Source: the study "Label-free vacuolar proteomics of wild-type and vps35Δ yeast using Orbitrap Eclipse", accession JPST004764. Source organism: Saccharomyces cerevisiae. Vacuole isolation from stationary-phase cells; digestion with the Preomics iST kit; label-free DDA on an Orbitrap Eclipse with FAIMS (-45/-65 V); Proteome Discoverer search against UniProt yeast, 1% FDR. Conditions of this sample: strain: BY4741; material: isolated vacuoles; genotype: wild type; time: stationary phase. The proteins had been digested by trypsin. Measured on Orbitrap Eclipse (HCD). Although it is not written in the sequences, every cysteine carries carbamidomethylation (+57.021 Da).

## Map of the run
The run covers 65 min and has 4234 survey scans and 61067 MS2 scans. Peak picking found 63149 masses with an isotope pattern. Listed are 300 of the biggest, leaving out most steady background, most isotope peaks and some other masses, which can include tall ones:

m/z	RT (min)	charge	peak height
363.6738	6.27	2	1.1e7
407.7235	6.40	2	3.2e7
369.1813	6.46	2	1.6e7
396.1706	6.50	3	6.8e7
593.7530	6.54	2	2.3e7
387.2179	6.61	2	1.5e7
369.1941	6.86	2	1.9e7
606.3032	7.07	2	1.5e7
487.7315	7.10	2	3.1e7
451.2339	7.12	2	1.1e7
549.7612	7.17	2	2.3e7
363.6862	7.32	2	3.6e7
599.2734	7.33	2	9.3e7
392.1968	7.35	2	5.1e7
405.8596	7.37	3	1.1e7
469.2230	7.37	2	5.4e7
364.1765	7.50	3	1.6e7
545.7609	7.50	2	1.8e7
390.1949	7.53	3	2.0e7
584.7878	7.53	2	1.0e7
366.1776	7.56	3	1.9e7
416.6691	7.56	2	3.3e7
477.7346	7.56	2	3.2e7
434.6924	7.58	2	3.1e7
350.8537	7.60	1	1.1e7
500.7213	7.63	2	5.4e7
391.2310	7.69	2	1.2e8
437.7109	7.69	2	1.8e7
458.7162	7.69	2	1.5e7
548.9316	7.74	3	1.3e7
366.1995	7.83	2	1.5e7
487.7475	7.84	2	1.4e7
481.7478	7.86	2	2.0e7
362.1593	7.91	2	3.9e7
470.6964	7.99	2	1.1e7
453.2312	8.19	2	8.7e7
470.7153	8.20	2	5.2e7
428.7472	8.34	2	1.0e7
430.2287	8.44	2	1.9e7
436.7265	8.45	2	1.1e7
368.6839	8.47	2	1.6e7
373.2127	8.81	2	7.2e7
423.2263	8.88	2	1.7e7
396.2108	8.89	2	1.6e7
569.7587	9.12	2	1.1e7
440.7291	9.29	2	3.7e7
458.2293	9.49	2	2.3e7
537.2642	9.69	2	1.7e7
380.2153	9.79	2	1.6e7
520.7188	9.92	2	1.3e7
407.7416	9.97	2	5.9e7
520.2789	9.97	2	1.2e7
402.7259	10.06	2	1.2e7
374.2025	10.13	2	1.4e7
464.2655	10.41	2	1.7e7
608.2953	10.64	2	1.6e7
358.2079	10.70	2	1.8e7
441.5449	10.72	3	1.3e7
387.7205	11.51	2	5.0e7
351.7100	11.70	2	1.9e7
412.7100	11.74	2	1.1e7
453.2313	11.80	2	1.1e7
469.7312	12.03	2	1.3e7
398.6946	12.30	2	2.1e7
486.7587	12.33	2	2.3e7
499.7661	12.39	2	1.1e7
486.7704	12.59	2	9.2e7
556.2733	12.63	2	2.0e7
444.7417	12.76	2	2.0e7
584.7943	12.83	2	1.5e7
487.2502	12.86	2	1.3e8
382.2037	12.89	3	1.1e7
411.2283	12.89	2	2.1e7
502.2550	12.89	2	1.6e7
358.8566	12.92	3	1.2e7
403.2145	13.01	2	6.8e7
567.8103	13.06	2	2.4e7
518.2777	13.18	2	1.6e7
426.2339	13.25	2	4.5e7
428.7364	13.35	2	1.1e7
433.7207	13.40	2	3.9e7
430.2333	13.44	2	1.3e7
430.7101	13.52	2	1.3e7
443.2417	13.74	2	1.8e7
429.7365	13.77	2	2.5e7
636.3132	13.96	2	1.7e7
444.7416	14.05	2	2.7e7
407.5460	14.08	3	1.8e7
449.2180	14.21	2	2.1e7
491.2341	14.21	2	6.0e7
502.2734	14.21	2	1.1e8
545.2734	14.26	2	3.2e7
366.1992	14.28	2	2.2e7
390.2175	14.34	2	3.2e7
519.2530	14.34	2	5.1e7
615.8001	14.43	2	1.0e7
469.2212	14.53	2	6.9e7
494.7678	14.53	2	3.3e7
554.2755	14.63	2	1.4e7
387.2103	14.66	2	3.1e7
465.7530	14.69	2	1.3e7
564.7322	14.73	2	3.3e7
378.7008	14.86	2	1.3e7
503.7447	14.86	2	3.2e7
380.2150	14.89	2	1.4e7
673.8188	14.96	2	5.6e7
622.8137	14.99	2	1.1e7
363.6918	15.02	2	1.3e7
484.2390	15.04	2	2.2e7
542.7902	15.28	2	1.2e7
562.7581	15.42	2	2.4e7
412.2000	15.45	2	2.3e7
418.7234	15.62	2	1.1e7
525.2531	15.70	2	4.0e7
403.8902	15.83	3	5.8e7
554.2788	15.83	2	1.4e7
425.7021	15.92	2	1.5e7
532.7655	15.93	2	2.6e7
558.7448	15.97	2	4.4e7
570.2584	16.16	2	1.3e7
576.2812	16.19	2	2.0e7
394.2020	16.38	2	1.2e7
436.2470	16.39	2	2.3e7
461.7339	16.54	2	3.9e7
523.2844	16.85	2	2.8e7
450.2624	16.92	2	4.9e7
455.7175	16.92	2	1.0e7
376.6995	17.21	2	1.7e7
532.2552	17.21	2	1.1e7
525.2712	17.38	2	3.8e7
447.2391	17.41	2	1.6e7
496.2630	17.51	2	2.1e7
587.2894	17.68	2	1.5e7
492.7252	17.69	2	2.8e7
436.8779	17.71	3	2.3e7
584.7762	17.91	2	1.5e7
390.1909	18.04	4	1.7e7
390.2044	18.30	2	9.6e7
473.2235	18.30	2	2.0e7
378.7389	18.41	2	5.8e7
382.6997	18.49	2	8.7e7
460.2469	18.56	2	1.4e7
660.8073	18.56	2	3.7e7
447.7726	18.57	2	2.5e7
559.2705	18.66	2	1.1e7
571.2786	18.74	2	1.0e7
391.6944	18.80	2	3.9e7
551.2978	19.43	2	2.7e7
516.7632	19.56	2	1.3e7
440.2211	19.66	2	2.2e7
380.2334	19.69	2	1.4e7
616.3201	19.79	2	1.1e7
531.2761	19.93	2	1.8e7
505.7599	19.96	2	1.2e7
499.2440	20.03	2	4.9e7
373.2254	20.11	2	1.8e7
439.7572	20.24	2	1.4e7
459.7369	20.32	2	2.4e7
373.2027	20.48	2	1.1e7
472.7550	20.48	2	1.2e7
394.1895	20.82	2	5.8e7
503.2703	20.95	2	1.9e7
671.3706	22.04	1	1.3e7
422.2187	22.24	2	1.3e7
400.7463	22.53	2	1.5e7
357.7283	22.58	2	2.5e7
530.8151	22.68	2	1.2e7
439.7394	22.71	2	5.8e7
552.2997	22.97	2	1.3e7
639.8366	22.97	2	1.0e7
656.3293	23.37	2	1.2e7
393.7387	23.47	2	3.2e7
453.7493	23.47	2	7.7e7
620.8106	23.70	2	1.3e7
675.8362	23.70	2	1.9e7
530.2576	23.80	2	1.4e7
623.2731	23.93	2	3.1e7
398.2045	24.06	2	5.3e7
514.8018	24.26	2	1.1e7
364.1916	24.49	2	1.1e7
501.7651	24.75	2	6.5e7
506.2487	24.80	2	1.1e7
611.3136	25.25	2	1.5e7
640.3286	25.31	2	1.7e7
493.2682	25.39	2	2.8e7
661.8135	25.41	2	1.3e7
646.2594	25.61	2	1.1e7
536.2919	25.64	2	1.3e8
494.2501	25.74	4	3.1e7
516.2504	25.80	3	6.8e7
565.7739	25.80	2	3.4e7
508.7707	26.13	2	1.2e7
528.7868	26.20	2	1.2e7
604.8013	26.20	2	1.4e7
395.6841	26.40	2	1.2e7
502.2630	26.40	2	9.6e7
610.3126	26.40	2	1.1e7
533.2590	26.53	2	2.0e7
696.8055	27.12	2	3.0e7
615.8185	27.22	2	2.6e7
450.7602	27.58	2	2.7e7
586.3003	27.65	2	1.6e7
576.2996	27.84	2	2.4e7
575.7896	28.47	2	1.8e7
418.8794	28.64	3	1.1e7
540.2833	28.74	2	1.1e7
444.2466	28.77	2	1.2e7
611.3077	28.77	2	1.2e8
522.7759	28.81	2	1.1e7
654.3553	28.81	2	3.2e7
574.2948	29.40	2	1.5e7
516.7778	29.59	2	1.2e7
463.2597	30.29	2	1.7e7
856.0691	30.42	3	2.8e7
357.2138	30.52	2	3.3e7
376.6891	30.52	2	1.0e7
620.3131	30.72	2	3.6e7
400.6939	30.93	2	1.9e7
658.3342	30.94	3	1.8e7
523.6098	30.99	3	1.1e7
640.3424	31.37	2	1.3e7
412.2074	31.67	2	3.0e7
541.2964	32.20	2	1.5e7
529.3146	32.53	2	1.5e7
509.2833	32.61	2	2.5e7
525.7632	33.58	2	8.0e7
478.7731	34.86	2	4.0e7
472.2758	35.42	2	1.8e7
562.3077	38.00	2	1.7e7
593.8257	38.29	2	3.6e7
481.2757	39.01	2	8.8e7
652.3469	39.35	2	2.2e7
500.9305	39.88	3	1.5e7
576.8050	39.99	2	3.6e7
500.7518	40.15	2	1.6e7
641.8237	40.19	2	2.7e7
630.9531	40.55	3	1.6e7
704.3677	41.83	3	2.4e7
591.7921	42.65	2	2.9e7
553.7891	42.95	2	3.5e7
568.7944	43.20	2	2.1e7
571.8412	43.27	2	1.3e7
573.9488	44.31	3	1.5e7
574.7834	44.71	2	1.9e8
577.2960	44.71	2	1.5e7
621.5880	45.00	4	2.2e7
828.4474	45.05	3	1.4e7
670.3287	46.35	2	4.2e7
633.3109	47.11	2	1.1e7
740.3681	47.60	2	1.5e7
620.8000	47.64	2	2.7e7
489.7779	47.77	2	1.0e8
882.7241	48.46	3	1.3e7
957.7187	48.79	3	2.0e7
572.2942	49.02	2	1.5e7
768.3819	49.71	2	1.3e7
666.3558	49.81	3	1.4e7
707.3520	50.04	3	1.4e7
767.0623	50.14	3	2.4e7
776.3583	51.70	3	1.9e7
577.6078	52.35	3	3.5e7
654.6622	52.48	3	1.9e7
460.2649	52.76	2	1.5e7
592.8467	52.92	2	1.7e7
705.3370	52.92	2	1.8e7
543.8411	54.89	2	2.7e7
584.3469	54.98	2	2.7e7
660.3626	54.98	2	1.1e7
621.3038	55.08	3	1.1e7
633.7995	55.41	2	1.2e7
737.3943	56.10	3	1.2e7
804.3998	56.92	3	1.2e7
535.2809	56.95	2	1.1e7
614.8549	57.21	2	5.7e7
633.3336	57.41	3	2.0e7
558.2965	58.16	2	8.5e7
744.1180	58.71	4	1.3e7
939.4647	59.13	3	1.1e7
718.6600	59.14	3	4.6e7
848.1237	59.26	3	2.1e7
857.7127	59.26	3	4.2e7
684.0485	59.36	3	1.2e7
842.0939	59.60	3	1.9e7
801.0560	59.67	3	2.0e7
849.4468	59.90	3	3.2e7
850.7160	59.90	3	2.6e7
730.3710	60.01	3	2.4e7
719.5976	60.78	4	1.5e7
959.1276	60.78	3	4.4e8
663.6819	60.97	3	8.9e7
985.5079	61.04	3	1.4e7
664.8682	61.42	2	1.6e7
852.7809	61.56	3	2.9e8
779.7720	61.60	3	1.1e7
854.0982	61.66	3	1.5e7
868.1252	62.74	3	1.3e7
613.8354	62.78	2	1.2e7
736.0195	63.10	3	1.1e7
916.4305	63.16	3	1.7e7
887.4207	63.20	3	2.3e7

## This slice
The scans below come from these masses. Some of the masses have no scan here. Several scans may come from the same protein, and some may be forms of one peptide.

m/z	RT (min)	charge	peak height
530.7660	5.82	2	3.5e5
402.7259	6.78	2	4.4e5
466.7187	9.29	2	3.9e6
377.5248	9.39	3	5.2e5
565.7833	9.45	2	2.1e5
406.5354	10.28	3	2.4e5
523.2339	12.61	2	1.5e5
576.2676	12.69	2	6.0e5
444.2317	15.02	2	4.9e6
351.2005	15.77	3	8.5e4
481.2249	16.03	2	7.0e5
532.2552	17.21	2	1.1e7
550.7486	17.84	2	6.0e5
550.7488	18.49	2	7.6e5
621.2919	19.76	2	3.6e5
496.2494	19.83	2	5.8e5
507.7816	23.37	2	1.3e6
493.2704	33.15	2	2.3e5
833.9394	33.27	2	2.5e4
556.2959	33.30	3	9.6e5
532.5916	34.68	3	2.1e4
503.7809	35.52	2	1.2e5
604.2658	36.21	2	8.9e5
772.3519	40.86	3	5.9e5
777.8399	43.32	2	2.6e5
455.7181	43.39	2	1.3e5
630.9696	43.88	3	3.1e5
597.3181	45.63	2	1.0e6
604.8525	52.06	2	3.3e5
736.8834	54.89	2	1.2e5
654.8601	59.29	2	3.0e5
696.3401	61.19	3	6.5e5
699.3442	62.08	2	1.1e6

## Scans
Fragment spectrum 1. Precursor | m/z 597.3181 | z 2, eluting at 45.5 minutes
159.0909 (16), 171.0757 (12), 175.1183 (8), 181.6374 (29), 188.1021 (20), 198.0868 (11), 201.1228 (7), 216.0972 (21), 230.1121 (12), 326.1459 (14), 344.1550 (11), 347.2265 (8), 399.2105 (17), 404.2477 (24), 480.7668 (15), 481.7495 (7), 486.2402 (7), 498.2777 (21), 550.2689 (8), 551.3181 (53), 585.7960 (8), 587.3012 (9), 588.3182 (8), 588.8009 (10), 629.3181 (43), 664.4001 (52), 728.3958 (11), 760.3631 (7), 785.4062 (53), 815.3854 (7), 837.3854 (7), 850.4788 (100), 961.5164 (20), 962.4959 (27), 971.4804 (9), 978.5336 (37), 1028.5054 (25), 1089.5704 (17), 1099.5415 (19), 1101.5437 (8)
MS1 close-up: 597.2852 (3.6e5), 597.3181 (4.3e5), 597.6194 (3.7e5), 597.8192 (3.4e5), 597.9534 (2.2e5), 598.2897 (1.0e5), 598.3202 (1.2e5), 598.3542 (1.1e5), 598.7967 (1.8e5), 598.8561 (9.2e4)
Ion assignments:
* 159.09 = W immonium
* 188.10 = a2
* 198.09 = b2-H2O
* 201.12 = int TV
* 216.10 = b2
* 230.11 = int TQ
* 326.15 = b3-H2O
* 344.16 = b3
* 347.23 = y3
* 404.25 = y4
* 480.77 = y8-H2O(2+)
* 551.32 = y5
* 588.32 = precursor-H2O(2+)
* 588.80 = precursor-NH3(2+)
* 664.40 = y6
* 850.48 = y7
* 961.52 = y8-NH3
* 978.53 = y8
Peptide call: NTQWLFGTVK - very strong, 99%

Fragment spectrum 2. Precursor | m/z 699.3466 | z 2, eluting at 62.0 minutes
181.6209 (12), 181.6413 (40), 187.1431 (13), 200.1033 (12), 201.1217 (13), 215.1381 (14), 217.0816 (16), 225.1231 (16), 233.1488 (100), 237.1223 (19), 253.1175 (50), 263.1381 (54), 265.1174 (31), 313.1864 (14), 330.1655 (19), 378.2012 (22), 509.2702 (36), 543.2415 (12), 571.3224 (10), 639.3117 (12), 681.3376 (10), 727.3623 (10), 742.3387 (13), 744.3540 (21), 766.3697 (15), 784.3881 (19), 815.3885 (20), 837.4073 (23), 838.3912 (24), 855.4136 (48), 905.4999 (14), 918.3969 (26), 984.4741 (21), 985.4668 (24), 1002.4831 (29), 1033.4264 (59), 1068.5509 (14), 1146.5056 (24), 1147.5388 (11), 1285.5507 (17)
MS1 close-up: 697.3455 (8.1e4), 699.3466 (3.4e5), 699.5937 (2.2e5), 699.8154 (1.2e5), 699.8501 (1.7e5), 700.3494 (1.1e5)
Ion assignments:
* 200.10 = b2
* 215.14 = y2-H2O
* 233.15 = y2
* 237.12 = int YT-CO
* 265.12 = int YT
* 313.19 = b3
* 378.20 = y3-H2O
* 509.27 = b5-NH3
* 766.37 = b7-H2O
* 784.39 = b7
* 837.41 = b8-H2O
* 838.39 = b8-NH3
* 855.41 = b8
* 984.47 = b9-H2O
* 985.47 = b9-NH3
* 1002.48 = b9
* 1147.54 = b10-H2O
Peptide call: QAINVEEAFYTL - very strong, 99%

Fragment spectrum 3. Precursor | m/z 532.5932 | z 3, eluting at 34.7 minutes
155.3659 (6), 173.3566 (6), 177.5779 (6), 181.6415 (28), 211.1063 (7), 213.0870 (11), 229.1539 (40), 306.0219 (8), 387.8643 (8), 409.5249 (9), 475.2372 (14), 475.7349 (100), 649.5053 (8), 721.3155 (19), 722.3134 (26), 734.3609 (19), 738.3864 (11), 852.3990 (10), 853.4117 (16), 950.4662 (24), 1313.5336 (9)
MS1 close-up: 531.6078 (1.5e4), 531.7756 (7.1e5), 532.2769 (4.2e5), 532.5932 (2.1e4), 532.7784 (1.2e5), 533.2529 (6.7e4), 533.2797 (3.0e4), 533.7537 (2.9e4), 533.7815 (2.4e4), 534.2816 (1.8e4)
Ion assignments: none made
Peptide call: unassigned

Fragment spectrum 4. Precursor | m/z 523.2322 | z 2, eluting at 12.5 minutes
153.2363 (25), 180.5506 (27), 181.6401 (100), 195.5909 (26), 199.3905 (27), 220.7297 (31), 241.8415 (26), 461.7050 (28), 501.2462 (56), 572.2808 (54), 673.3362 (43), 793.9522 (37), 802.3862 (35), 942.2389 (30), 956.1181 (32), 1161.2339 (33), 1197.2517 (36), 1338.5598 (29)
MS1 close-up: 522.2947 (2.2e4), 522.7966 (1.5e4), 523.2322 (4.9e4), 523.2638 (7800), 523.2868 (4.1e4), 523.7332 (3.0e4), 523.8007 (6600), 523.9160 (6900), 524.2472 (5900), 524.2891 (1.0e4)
Ion assignments:
* 501.25 = y3
* 572.28 = y4
* 673.34 = y5
* 802.39 = y6
Peptide call: ENETAYYR - very strong, 99%

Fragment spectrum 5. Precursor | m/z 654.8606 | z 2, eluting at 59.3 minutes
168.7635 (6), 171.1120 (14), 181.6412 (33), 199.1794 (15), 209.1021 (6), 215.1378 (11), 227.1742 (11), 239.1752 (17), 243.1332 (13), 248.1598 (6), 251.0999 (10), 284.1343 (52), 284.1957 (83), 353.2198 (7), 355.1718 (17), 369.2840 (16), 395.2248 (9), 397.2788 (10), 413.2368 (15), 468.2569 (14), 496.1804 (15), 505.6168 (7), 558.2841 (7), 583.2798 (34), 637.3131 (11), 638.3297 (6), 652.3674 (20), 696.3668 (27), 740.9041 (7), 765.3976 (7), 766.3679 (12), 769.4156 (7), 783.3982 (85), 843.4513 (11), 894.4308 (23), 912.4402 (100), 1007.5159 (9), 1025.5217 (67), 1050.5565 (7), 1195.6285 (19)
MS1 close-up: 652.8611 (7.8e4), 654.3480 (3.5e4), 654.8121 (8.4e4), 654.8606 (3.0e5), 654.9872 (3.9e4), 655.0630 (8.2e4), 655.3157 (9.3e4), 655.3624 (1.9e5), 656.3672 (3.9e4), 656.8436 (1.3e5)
Ion assignments:
* 171.11 = b2
* 199.18 = int LL-CO
* 209.10 = int AH
* 215.14 = int LE-CO
* 227.17 = int LL
* 243.13 = int LE
* 284.13 = y2
* 284.20 = b3
* 355.17 = y3
* 369.28 = a4
* 397.28 = b4
* 413.24 = int GLLE
* 468.26 = y4
* 583.28 = y5
* 696.37 = y6
* 766.37 = y7-NH3
* 783.40 = y7
* 894.43 = y8-H2O
* 912.44 = y8
* 1007.52 = y9-H2O
* 1025.52 = y9
* 1195.63 = y11
Peptide call: LGLLESLDLAHQ - very strong, 99%

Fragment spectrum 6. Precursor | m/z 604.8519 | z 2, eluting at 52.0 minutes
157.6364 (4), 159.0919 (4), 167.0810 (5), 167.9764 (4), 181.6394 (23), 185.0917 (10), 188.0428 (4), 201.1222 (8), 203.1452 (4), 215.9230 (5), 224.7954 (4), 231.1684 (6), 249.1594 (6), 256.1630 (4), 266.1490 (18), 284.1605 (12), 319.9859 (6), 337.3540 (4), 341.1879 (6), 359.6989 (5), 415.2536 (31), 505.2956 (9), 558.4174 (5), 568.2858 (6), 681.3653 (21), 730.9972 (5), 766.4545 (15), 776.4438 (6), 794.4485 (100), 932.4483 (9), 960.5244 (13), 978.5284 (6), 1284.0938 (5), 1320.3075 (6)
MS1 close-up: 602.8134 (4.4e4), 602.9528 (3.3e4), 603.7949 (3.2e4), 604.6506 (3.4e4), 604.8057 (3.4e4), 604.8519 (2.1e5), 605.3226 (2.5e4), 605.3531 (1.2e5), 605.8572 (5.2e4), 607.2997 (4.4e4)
Ion assignments:
* 167.08 = int PS-H2O
* 185.09 = int PS
* 231.17 = y2
* 266.15 = int PSV-H2O
* 284.16 = int PSV
* 341.19 = b6(2+)
* 415.25 = y4
* 568.29 = b5
* 681.37 = b6
* 766.45 = a7
* 776.44 = b7-H2O
* 794.45 = b7
* 960.52 = b9-H2O
* 978.53 = b9
Peptide call: QRPADLIPSVL - moderate, 75%

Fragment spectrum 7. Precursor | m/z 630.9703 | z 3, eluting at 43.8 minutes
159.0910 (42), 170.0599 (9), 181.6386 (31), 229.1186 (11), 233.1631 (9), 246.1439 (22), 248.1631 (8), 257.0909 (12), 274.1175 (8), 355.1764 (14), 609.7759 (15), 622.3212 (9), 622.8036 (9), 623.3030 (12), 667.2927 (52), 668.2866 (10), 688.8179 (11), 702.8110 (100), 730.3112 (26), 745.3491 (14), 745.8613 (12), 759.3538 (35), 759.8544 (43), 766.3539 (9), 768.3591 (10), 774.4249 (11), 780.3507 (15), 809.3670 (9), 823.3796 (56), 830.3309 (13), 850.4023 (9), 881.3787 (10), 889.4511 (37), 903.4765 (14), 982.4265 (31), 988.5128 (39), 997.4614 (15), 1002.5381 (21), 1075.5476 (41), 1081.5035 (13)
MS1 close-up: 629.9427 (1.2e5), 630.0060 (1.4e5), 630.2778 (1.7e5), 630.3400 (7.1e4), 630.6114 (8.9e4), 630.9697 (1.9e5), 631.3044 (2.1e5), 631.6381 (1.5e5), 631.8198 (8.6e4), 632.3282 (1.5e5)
Ion assignments:
* 229.12 = y2-NH3
* 246.14 = y2
* 609.78 = b10(2+)
* 667.29 = b11(2+)
* 702.81 = b12(2+)
* 759.35 = b13(2+)
* 759.85 = b13(2+) 13C
* 823.38 = b14(2+)
* 982.43 = b8
* 1081.50 = b9
Peptide call: SDTYRFPDVHDAIQVQ - strong, 90%

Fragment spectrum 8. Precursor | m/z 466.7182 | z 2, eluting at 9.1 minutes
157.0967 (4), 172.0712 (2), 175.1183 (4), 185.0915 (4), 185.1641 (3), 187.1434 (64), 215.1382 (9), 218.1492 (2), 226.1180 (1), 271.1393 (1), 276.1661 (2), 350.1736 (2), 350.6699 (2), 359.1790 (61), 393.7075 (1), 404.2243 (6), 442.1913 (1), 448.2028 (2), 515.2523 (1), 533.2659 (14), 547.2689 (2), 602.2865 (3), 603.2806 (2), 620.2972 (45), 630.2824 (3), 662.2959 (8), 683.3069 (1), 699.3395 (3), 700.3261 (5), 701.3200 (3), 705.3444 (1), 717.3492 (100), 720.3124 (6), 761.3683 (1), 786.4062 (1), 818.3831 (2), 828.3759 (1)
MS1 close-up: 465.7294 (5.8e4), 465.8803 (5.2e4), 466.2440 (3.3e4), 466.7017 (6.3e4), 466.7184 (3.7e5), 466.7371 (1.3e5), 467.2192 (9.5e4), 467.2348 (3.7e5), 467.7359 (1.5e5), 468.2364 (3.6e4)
Ion assignments:
* 172.07 = b2
* 218.15 = y2
* 271.14 = b3
* 448.20 = y4
* 547.27 = y5
* 662.30 = y6
* 761.37 = y7
* 818.38 = y8
Peptide call: NGVDVDDAK - strong, 90%

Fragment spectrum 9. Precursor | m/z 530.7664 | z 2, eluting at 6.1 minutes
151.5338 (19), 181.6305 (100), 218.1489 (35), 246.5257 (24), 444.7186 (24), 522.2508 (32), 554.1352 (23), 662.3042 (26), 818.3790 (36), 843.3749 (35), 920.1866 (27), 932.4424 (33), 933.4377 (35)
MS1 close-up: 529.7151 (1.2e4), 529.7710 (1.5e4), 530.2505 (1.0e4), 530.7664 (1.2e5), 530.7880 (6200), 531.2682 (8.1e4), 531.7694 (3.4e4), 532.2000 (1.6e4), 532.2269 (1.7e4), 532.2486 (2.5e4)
Against scan 8, this peptide measures about 128.10 Da heavier. Recurring here: scan 8's y2, y6 and y8.
Ion assignments:
* 218.15 = y2
* 522.25 = precursor-NH3(2+)
* 662.30 = y6
* 818.38 = y8
* 843.37 = b8
* 932.44 = y9
* 933.44 = y9 13C
Peptide call: KNGVDVDDAK - strong, 90%

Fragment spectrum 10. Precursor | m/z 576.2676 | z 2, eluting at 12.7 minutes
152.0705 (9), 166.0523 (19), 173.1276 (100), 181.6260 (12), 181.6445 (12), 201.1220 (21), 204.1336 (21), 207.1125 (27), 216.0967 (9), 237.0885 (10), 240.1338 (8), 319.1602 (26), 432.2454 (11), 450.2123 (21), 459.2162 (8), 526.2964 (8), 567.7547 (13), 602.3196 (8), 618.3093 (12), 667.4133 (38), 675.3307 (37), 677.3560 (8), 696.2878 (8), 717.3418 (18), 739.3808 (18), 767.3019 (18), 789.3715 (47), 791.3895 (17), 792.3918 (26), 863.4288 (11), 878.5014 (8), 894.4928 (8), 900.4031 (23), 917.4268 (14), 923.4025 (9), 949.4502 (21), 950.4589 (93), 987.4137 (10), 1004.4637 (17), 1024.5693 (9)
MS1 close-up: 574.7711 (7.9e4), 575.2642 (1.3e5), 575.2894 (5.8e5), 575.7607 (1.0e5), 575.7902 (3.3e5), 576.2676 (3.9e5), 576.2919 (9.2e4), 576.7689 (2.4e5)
Ion assignments:
* 204.13 = y2
* 207.11 = a2
* 319.16 = y3
* 432.25 = y4
* 450.21 = y9-H2O(2+)
* 459.22 = y9(2+)
* 567.75 = precursor-NH3(2+)
* 618.31 = y6
* 675.33 = y7
* 789.37 = y8
* 900.40 = y9-NH3
* 917.43 = y9
* 987.41 = b10-H2O
* 1004.46 = y10
Peptide call: FSQNGGEIDGK - very strong, 99%

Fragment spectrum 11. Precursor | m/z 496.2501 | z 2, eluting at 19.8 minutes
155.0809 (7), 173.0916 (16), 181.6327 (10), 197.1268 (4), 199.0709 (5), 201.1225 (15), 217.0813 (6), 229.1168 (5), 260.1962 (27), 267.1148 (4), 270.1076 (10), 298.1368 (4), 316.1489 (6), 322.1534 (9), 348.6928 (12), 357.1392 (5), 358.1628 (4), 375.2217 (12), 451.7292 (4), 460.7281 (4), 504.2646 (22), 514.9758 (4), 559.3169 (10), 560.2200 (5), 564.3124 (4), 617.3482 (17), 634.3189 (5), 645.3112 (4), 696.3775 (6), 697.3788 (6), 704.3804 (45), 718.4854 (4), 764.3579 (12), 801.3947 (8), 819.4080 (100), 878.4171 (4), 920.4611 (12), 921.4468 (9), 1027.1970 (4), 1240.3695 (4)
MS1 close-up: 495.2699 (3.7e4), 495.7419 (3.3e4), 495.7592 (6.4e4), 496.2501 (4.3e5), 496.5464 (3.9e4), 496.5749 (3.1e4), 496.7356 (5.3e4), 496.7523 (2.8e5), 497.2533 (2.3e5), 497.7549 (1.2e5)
Ion assignments:
* 155.08 = b2-H2O
* 173.09 = b2
* 199.07 = int TD-H2O
* 201.12 = int SI
* 217.08 = int TD
* 229.12 = int DL
* 260.20 = y2
* 270.11 = b3-H2O
* 298.14 = int DSI-H2O
* 316.15 = int DSI
* 357.14 = b4-H2O
* 358.16 = int IED
* 375.22 = y3
* 451.73 = y8-H2O(2+)
* 460.73 = y8(2+)
* 504.26 = y4
* 617.35 = y5
* 704.38 = y6
* 801.39 = y7-H2O
* 819.41 = y7
* 920.46 = y8
Peptide call: ATDSIEDLK - very strong, 99%

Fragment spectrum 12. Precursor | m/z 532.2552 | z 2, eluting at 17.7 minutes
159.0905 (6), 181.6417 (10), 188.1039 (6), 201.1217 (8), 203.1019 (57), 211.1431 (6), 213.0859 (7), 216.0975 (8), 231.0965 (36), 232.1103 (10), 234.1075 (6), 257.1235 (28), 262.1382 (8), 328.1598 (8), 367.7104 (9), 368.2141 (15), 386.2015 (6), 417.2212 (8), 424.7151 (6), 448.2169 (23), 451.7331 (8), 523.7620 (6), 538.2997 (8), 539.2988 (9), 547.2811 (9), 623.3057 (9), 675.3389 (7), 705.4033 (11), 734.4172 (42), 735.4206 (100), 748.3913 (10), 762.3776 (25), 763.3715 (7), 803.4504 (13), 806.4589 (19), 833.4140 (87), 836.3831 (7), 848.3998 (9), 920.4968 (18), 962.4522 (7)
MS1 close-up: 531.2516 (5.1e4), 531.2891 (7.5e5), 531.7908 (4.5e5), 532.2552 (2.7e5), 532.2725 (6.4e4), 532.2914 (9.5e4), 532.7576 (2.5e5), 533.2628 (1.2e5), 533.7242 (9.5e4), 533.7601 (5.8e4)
Ion assignments:
* 159.09 = W immonium
* 203.10 = a2
* 213.09 = b2-H2O
* 231.10 = b2
* 262.14 = y2
* 386.20 = int ASQV
* 448.22 = y3
* 547.28 = y4
* 675.34 = y5
* 762.38 = y6
* 833.41 = y7
* 962.45 = y8
Peptide call: TEASQVWDK - very strong, 99%

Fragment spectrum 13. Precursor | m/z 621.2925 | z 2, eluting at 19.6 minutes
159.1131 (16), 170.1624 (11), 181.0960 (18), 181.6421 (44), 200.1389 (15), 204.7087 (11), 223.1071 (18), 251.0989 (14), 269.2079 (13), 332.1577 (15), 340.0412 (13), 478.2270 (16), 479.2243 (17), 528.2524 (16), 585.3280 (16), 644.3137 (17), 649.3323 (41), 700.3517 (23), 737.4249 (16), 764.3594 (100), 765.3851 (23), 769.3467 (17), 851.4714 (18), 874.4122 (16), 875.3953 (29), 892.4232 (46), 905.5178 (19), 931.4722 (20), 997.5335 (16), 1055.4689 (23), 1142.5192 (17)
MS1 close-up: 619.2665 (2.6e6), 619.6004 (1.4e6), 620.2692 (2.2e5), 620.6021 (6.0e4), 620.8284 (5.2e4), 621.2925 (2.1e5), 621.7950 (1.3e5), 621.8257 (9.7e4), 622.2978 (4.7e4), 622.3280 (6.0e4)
Ion assignments:
* 159.11 = a2
* 200.14 = y2-H2O
* 332.16 = b3-H2O
* 478.23 = b4
* 479.22 = y4
* 528.25 = y9(2+)
* 649.33 = y6
* 764.36 = y7
* 874.41 = y8-H2O
* 875.40 = y8-NH3
* 892.42 = y8
* 1055.47 = y9
* 1142.52 = y10
Peptide call: VSYQDGLNM[Oxidation]AK - very strong, 99%

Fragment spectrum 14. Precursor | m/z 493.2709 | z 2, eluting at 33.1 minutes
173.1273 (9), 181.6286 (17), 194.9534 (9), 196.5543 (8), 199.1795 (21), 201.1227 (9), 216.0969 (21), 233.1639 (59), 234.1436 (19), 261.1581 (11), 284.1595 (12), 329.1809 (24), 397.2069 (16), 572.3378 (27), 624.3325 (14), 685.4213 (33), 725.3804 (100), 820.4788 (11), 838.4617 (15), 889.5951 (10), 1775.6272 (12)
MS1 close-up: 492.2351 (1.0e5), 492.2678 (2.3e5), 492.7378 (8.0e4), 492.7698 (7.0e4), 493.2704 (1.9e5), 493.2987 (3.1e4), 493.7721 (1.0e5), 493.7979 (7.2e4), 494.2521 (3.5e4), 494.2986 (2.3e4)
Ion assignments:
* 216.10 = int TN
* 233.16 = a2
* 234.14 = y2
* 261.16 = b2
* 329.18 = int LTN
* 397.21 = y3
* 624.33 = y5
* 725.38 = y6
* 838.46 = y7
Peptide call: FLTNLYSK - very strong, 99%

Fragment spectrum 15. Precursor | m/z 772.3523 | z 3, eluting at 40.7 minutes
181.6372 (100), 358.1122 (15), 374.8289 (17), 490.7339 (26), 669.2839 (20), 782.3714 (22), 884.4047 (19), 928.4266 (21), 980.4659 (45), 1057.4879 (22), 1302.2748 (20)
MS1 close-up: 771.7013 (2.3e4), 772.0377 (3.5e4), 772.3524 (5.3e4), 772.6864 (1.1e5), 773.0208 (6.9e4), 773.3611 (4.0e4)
Ion assignments:
* 490.73 = y8(2+)
* 669.28 = y5
* 782.37 = y6
* 980.47 = y8
* 1057.49 = b9
Peptide call: LTQSHFVDEYDPTIEDSYR - weak, 60%

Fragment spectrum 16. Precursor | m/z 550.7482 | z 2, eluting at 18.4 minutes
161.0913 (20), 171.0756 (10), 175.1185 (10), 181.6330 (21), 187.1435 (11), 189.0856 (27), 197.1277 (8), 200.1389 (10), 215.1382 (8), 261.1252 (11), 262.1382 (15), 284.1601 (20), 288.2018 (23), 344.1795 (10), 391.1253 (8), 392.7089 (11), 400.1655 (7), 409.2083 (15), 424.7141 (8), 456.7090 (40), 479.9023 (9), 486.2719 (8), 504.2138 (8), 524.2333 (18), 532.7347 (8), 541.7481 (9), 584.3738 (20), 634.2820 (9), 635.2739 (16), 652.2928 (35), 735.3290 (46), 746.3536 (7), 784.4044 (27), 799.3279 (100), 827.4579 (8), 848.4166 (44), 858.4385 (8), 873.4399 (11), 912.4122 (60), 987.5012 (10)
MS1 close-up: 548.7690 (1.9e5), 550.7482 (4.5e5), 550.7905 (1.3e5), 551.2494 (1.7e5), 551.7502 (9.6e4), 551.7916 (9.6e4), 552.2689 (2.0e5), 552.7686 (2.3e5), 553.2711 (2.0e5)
Ion assignments:
* 161.09 = a2
* 171.08 = b2-H2O
* 187.14 = int TI-CO
* 189.09 = b2
* 197.13 = int TI-H2O
* 215.14 = int TI
* 261.13 = int IM[Oxidation]
* 262.14 = y2
* 284.16 = b3-H2O
* 391.13 = int M[Oxidation]QD
* 400.17 = y6(2+)
* 409.21 = y3
* 456.71 = y7(2+)
* 504.21 = int IM[Oxidation]QD
* 524.23 = y4
* 541.75 = precursor-H2O(2+)
* 634.28 = y5-H2O
* 652.29 = y5
* 735.33 = y6-CH4SO
* 799.33 = y6
* 848.42 = y7-CH4SO
* 912.41 = y7
Peptide call: STIM[Oxidation]QDFDK - very strong, 99%

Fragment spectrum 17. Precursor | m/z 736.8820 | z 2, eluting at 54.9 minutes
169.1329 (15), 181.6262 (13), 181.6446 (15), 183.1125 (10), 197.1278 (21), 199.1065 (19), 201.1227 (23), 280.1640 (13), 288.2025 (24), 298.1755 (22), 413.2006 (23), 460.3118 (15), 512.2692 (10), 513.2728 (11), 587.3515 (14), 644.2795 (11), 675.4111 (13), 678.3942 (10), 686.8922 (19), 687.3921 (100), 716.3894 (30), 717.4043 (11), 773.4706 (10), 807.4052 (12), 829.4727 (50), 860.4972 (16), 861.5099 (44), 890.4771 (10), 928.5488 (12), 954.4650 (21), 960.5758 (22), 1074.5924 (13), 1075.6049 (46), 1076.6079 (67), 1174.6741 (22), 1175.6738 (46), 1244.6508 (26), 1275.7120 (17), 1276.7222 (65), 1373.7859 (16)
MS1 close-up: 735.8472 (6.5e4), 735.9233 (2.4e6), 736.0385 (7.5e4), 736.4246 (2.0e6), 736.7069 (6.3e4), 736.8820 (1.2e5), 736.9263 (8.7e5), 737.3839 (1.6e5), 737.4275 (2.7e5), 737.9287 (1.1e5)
Ion assignments:
* 201.12 = a2
* 288.20 = y2
* 587.35 = y5
* 644.28 = b6
* 716.39 = y6
* 829.47 = y7
* 928.55 = y8
* 1244.65 = y11
Peptide call: EVSDNVIEALDLR - very strong, 99%

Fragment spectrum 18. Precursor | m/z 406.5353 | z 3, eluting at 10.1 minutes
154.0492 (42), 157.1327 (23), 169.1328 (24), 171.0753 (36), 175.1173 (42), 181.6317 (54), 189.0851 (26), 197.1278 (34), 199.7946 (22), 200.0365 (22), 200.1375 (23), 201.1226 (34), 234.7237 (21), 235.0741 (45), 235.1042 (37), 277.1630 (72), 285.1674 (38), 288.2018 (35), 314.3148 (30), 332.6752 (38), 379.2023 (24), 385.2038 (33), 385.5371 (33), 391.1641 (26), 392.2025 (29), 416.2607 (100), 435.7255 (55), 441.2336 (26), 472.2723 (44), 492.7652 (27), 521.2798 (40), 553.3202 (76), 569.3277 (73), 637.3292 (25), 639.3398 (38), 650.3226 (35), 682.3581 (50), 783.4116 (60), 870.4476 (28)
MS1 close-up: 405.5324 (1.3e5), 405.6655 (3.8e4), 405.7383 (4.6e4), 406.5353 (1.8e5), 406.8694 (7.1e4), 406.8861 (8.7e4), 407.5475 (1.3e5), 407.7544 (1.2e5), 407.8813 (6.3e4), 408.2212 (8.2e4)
Ion assignments:
* 171.08 = b2-CH4SO
* 175.12 = y1
* 189.09 = int ST
* 201.12 = int LS
* 235.07 = b2
* 277.16 = y4(2+)
* 288.20 = y2
* 332.68 = y5-H2O(2+)
* 385.20 = precursor-CH4SO(3+)
* 385.54 = precursor-CH4SO(3+) 13C
* 392.20 = y6(2+)
* 416.26 = y3
* 435.73 = y7(2+)
* 553.32 = y4
* 682.36 = y5
* 783.41 = y6
* 870.45 = y7
Peptide call: SM[Oxidation]LSTEHQLR - very strong, 99%

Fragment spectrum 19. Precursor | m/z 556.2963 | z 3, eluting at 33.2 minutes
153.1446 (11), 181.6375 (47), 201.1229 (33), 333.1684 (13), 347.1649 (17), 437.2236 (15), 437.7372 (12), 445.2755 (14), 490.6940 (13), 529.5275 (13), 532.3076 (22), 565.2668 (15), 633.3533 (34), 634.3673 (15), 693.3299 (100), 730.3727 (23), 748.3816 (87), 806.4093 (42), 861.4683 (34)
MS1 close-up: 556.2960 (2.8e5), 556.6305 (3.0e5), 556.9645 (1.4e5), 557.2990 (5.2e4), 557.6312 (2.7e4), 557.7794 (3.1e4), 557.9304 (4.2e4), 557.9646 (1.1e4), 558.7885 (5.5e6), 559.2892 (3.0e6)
Ion assignments:
* 201.12 = a2
* 347.16 = b6(2+)
* 445.28 = y4
* 532.31 = y5
* 565.27 = b5
* 633.35 = y6
* 693.33 = b6
* 730.37 = y7-H2O
* 748.38 = y7
* 806.41 = b7
* 861.47 = y8
Peptide call: DLAHQQILDTSGQIK - very strong, 99%

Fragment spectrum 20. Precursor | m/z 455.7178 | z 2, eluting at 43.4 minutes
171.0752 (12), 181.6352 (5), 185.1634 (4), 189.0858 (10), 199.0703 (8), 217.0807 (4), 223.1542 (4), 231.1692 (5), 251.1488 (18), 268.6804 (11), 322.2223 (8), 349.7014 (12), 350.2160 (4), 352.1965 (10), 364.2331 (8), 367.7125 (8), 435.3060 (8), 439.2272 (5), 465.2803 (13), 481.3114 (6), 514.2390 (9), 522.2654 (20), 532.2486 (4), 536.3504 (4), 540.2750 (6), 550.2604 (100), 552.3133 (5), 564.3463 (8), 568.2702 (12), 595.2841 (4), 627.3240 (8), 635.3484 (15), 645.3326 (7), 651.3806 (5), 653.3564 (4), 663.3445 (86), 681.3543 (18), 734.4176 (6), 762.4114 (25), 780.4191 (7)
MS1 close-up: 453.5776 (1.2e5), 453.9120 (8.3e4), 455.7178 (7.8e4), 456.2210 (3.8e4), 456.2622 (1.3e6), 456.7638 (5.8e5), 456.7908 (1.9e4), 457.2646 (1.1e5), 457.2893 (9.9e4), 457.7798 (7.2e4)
Ion assignments:
* 189.09 = a2
* 199.07 = b2-H2O
* 217.08 = b2
* 595.28 = y4
Peptide call: DTVFDKW - weak, 40%

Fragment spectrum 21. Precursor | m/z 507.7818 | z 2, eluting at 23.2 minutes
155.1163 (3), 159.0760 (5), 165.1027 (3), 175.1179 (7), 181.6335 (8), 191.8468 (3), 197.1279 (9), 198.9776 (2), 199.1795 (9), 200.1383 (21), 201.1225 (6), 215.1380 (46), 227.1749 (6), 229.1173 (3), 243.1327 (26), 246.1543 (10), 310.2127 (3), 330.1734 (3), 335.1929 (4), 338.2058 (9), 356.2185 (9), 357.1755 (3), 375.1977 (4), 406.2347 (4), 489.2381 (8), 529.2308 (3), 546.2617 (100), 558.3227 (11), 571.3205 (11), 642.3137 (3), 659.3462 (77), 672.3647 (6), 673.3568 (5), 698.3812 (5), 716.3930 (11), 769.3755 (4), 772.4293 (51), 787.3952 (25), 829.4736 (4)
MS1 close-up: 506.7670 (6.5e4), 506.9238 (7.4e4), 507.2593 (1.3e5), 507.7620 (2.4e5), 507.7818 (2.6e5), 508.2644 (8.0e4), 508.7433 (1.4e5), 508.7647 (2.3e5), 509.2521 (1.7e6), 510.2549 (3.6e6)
Ion assignments:
* 175.12 = y1
* 199.18 = int II-CO
* 215.14 = a2
* 227.17 = int II
* 243.13 = b2
* 246.15 = y2
* 330.17 = y6(2+)
* 338.21 = b3-H2O
* 356.22 = b3
* 375.20 = y3
* 489.24 = y4
* 529.23 = y5-NH3
* 546.26 = y5
* 642.31 = y6-NH3
* 659.35 = y6
* 772.43 = y7
Peptide call: EIILGNEAR - very strong, 99%

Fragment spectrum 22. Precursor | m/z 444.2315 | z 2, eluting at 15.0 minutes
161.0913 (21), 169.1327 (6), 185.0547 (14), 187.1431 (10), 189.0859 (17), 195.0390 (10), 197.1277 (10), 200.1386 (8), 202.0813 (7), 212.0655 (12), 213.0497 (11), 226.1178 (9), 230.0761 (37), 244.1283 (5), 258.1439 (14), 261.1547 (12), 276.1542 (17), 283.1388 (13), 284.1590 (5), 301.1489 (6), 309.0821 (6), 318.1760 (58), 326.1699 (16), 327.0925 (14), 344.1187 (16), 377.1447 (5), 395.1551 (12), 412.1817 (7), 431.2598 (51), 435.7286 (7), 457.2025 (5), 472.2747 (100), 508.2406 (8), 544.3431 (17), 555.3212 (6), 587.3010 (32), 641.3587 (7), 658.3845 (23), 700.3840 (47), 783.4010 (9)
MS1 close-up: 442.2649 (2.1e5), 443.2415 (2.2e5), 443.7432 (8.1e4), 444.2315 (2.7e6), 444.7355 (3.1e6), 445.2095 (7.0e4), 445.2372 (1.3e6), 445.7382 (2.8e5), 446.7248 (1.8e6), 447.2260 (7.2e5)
Ion assignments:
* 202.08 = a2
* 212.07 = b2-H2O
* 213.05 = b2-NH3
* 230.08 = b2
* 244.13 = y2-NH3
* 261.15 = y2
* 301.15 = y3-NH3
* 318.18 = y3
* 327.09 = b3-NH3
* 344.12 = b3
* 431.26 = y4
* 457.20 = b4
* 544.34 = y5
* 641.36 = y6-NH3
* 658.38 = y6
Peptide call: DNNLLGNK - very strong, 99%

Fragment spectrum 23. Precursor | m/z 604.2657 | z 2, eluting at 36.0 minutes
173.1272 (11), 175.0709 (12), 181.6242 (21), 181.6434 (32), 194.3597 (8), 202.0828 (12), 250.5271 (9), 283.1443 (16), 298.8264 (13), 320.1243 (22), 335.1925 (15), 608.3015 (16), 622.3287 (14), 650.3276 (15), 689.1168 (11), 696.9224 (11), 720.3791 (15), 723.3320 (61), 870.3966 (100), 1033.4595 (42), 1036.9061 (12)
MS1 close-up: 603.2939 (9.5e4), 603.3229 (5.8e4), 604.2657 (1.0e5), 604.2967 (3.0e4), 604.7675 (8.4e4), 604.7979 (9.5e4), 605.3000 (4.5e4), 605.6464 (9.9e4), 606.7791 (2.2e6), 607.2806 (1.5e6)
Ion assignments:
* 175.07 = b2
* 320.12 = b3-H2O
* 335.19 = y3
* 608.30 = y5
* 723.33 = y6
* 870.40 = y7
* 1033.46 = y8
Peptide call: SSYFDSWSTK - very strong, 99%

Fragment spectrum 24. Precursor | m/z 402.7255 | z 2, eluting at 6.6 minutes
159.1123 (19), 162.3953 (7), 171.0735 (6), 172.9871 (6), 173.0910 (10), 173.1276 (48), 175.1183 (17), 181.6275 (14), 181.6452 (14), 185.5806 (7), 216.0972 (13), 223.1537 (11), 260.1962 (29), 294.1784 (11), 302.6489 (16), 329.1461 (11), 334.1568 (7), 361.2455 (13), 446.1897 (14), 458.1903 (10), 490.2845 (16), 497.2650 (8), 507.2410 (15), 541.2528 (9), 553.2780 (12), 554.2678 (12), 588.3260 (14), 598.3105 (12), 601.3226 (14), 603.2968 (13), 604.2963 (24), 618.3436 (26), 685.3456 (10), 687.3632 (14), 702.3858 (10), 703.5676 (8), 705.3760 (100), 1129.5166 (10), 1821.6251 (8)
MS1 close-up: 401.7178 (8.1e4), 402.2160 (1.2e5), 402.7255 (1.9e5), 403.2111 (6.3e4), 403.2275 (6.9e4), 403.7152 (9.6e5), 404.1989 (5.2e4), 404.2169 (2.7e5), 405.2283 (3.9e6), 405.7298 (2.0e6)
Ion assignments:
* 159.11 = a2
* 260.20 = y2
* 361.25 = y3
* 446.19 = int SQET
* 490.28 = y4
* 601.32 = y5-NH3
* 618.34 = y5
* 687.36 = y6-H2O
* 705.38 = y6
Peptide call: VSQETIK - very strong, 99%

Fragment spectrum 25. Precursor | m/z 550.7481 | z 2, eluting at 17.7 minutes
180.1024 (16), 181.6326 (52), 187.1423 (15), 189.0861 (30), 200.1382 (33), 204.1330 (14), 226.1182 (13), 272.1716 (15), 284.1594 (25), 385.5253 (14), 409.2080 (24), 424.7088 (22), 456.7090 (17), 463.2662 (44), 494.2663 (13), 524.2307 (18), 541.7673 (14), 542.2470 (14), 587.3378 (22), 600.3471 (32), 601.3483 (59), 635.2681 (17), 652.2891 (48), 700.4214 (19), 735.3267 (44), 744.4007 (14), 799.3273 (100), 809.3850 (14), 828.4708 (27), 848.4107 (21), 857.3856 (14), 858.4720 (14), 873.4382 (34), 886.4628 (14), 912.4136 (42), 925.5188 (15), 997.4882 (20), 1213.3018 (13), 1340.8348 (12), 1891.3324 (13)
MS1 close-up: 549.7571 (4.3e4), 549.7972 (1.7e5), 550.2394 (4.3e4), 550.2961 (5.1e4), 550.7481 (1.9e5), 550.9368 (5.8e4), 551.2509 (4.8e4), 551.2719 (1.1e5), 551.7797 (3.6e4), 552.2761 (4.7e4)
Same precursor as scan 16. Shared peaks include scan 16's b2, y3, y4, y5, y6, y7 and y7(2+).
Ion assignments:
* 189.09 = b2
* 284.16 = b3-H2O
* 409.21 = y3
* 424.71 = y7-CH4SO(2+)
* 456.71 = y7(2+)
* 524.23 = y4
* 635.27 = y5-NH3
* 652.29 = y5
* 735.33 = y6-CH4SO
* 799.33 = y6
* 848.41 = y7-CH4SO
* 912.41 = y7
Peptide call: STIM[Oxidation]QDFDK - very strong, 99%

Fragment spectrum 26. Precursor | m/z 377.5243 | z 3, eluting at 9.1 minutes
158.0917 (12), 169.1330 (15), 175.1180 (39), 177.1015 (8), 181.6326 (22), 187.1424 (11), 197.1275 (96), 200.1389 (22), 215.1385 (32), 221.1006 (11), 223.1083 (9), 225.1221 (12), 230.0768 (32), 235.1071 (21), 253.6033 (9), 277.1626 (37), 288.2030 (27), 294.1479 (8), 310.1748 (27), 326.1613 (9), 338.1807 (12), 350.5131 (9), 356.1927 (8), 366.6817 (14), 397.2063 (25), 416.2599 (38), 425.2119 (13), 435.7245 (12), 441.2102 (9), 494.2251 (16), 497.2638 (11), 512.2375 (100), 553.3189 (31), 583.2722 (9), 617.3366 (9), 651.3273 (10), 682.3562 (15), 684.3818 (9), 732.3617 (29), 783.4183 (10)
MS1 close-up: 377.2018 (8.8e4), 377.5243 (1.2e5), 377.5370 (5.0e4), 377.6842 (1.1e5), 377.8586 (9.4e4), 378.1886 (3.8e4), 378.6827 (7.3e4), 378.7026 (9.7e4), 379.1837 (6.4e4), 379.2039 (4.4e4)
Against scan 18, this peptide measures about 87.03 Da lighter. The peaks in common include that scan's y1, y2, y3, y4, y4(2+), y5, y6 and y7(2+).
Ion assignments:
* 158.09 = y1-NH3
* 175.12 = y1
* 197.13 = b2-CH4SO
* 277.16 = y4(2+)
* 288.20 = y2
* 356.19 = precursor-CH4SO(3+)
* 416.26 = y3
* 435.72 = y7(2+)
* 553.32 = y4
* 682.36 = y5
* 783.42 = y6
Peptide call: M[Oxidation]LSTEHQLR - very strong, 99%

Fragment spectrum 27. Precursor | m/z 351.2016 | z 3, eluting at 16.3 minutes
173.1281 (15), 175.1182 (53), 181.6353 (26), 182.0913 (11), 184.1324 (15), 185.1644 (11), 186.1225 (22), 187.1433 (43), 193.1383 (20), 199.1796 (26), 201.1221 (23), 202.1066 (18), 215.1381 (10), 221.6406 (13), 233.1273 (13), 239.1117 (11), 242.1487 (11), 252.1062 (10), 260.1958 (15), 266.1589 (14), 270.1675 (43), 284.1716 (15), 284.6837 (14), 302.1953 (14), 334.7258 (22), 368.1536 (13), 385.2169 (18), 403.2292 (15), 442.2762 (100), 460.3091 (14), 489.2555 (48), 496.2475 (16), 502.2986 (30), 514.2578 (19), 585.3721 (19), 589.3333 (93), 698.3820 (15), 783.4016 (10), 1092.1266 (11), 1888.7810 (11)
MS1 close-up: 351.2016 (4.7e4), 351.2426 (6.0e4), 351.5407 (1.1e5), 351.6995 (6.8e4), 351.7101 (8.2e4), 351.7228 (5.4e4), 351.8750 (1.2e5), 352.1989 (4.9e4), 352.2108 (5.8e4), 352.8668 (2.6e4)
Ion assignments: none made
Peptide call: not identified

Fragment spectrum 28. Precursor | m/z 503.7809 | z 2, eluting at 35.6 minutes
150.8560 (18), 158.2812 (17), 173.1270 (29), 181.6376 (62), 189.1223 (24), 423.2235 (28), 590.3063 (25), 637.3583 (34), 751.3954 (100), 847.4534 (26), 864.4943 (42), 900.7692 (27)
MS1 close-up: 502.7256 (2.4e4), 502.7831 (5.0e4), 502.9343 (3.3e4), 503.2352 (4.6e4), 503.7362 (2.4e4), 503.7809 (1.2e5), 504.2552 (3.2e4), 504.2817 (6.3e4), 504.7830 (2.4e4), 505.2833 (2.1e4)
Ion assignments:
* 423.22 = y3
* 637.36 = y5
* 751.40 = y6
* 847.45 = y7-NH3
* 864.49 = y7
Peptide call: AALNTLFEK - very strong, 99%

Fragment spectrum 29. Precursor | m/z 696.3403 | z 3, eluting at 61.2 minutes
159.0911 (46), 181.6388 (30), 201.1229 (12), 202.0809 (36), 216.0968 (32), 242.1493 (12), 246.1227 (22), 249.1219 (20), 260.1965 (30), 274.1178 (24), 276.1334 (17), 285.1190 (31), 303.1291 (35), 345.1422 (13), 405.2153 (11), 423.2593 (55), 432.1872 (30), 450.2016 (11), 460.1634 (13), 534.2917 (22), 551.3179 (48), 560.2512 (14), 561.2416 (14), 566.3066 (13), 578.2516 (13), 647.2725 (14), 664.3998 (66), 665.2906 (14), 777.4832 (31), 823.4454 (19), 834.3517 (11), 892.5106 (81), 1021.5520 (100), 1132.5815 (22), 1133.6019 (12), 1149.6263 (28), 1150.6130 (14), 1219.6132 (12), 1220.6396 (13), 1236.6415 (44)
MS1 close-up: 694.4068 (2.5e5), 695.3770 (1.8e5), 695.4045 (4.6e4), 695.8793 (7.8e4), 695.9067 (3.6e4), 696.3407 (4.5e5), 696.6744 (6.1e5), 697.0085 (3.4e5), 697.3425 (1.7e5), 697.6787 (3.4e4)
Ion assignments:
* 159.09 = W immonium
* 202.08 = b2
* 216.10 = int NT
* 242.15 = int LQ
* 246.12 = int SW-CO
* 249.12 = int TF
* 260.20 = y2
* 274.12 = int SW
* 276.13 = int FQ
* 285.12 = b3-H2O
* 303.13 = b3
* 345.14 = int SQE
* 405.22 = int LQY
* 423.26 = y3
* 432.19 = b4-H2O
* 450.20 = b4
* 460.16 = int SQED
* 534.29 = y4-NH3
* 551.32 = y4
* 560.25 = b5-H2O
* 566.31 = y9-H2O(2+)
* 578.25 = b5
* 647.27 = b6-H2O
* 664.40 = y5
* 665.29 = b6
* 777.48 = y6
* 892.51 = y7
* 1021.55 = y8
* 1132.58 = y9-NH3
* 1219.61 = y10-NH3
* 1236.64 = y10
Peptide call: SNTFQSWSQEDLLQYLK - very strong, 99%

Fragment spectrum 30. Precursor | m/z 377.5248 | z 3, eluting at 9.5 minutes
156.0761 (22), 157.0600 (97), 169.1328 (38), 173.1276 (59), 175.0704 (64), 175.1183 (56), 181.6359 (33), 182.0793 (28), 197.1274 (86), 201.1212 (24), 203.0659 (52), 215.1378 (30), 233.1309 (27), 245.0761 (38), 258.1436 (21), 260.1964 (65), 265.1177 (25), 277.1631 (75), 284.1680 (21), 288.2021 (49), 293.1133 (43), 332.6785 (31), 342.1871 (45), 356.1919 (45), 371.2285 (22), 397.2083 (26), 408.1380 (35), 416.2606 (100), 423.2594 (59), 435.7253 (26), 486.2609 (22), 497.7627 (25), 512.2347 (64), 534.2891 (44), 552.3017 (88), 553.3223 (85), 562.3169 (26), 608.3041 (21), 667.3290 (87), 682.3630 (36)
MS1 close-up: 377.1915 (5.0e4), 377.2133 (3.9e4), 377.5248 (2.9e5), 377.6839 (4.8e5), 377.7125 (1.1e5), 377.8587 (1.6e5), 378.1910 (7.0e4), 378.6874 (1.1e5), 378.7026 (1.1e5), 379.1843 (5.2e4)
The same precursor as scan 26 and at about the same time. The peaks in common include scan 26's y1, y2, y3, y4, y4(2+), y5 and y7(2+).
Ion assignments:
* 175.12 = y1
* 197.13 = b2-CH4SO
* 233.13 = a2
* 277.16 = y4(2+)
* 288.20 = y2
* 332.68 = y5-H2O(2+)
* 356.19 = precursor-CH4SO(3+)
* 416.26 = y3
* 435.73 = y7(2+)
* 553.32 = y4
* 682.36 = y5
Peptide call: M[Oxidation]LSTEHQLR - very strong, 99%

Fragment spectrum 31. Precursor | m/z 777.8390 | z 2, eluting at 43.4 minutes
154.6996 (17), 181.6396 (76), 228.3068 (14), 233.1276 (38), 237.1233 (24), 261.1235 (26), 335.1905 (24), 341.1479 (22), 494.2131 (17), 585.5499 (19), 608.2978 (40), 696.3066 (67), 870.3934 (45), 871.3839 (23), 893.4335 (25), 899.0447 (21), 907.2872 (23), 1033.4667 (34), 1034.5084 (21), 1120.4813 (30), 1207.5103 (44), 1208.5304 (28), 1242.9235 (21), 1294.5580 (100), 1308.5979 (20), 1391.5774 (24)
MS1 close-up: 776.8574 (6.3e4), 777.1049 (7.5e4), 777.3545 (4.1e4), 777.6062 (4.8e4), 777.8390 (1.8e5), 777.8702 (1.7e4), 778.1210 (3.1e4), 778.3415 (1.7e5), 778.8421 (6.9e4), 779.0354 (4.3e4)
Against scan 23, the neutral mass is about 347.15 Da heavier. Recurring here: scan 23's y3, y5, y7 and y8.
Ion assignments:
* 233.13 = a2
* 261.12 = b2
* 335.19 = y3
* 608.30 = y5
* 696.31 = y12(2+)
* 870.39 = y7
* 1033.47 = y8
* 1120.48 = y9
* 1207.51 = y10
* 1294.56 = y11
* 1391.58 = y12
Peptide call: YPSSSYFDSWSTK - very strong, 99%

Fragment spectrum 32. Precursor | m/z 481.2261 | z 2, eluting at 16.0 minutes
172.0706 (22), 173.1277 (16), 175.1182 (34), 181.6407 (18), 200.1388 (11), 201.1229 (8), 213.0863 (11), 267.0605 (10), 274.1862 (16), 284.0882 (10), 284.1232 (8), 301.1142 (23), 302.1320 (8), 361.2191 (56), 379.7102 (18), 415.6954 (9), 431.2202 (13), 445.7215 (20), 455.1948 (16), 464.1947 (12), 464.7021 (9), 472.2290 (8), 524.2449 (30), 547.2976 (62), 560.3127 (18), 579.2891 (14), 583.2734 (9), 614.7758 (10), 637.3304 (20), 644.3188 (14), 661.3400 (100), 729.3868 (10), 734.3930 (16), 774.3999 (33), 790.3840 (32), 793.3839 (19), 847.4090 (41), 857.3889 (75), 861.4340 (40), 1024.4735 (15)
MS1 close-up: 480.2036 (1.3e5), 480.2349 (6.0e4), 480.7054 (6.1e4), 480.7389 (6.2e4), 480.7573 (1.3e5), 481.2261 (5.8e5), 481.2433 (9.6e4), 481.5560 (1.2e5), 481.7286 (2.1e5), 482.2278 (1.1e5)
Ion assignments:
* 172.07 = b2
* 175.12 = y1
* 274.19 = y2
* 284.09 = b3-NH3
* 301.11 = b3
* 361.22 = y3
* 415.70 = y7-NH3(2+)
* 547.30 = y4
* 644.32 = y5-NH3
* 661.34 = y5
* 790.38 = y6
* 847.41 = y7
Peptide call: NGENWSVR - very strong, 99%

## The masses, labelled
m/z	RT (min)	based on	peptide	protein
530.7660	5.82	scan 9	KNGVDVDDAK	MSC1
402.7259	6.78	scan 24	VSQETIK	GRX1
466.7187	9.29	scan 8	NGVDVDDAK	MSC1
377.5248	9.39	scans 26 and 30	M[Oxidation]LSTEHQLR	MSC1
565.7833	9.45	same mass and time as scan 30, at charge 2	M[Oxidation]LSTEHQLR	MSC1
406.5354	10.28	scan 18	SM[Oxidation]LSTEHQLR	MSC1
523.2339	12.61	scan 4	ENETAYYR	YHR045W
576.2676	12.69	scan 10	FSQNGGEIDGK	CWH41
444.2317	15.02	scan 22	DNNLLGNK	FTH1
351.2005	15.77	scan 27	no label	-
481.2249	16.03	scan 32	NGENWSVR	CWH41
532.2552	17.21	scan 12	TEASQVWDK	MSC1
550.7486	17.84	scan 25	STIM[Oxidation]QDFDK	MSC1
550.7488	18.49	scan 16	STIM[Oxidation]QDFDK	MSC1
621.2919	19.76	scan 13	VSYQDGLNM[Oxidation]AK	RAS2
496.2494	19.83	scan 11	ATDSIEDLK	MSC1
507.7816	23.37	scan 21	EIILGNEAR	CWH41
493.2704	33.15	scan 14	FLTNLYSK	MSC1
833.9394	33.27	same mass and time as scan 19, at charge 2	DLAHQQILDTSGQIK	MSC1
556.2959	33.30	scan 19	DLAHQQILDTSGQIK	MSC1
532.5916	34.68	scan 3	no label	-
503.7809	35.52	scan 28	AALNTLFEK	GRX1
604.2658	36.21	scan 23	SSYFDSWSTK	MSC1
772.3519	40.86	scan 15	LTQSHFVDEYDPTIEDSYR (uncertain)	RAS2, if the peptide is right
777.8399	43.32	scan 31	YPSSSYFDSWSTK	MSC1
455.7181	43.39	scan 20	DTVFDKW (only a guess)	MSC1, if the peptide is right
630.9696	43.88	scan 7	SDTYRFPDVHDAIQVQ	GPI17
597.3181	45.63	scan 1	NTQWLFGTVK	MSC1
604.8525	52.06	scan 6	QRPADLIPSVL (uncertain)	CWH41, if the peptide is right
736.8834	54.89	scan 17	EVSDNVIEALDLR	GPI17
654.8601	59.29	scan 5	LGLLESLDLAHQ	MSC1
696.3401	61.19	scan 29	SNTFQSWSQEDLLQYLK	MSC1
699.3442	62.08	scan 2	QAINVEEAFYTL	RAS2

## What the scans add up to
- Scans 1, 5, 8, 9, 11, 12, 14, 16, 18, 19, 23, 25, 26, 29, 30 and 31: 14 peptides of Meiotic sister chromatid recombination protein 1 (MSC1, Q03104). These scans cover residues 51-68, 123-132, 159-171, 214-235, 316-323, 360-369, 419-427, 444-460 and 482-491 of its 513 residues. Scan 20 may belong here too.
- Scans 2 and 13: 2 peptides of Ras-like protein 2 (RAS2, P01120). These scans cover residues 133-143 and 156-167 of its 322 residues. Scan 15 may belong here too.
- Scans 7 and 17: 2 peptides of GPI transamidase component GPI17 (GPI17, Q04080). These scans cover residues 63-78 and 409-421 of its 534 residues.
- Scans 10, 21 and 32: 3 peptides of Mannosyl-oligosaccharide glucosidase (CWH41, P53008). These scans cover residues 132-139, 159-169 and 462-470 of its 833 residues. Scan 6 may belong here too.
- Scans 24 and 28: 2 peptides of Glutaredoxin-1 (GRX1, P25373). These scans cover residues 2-8 and 32-40 of its 110 residues.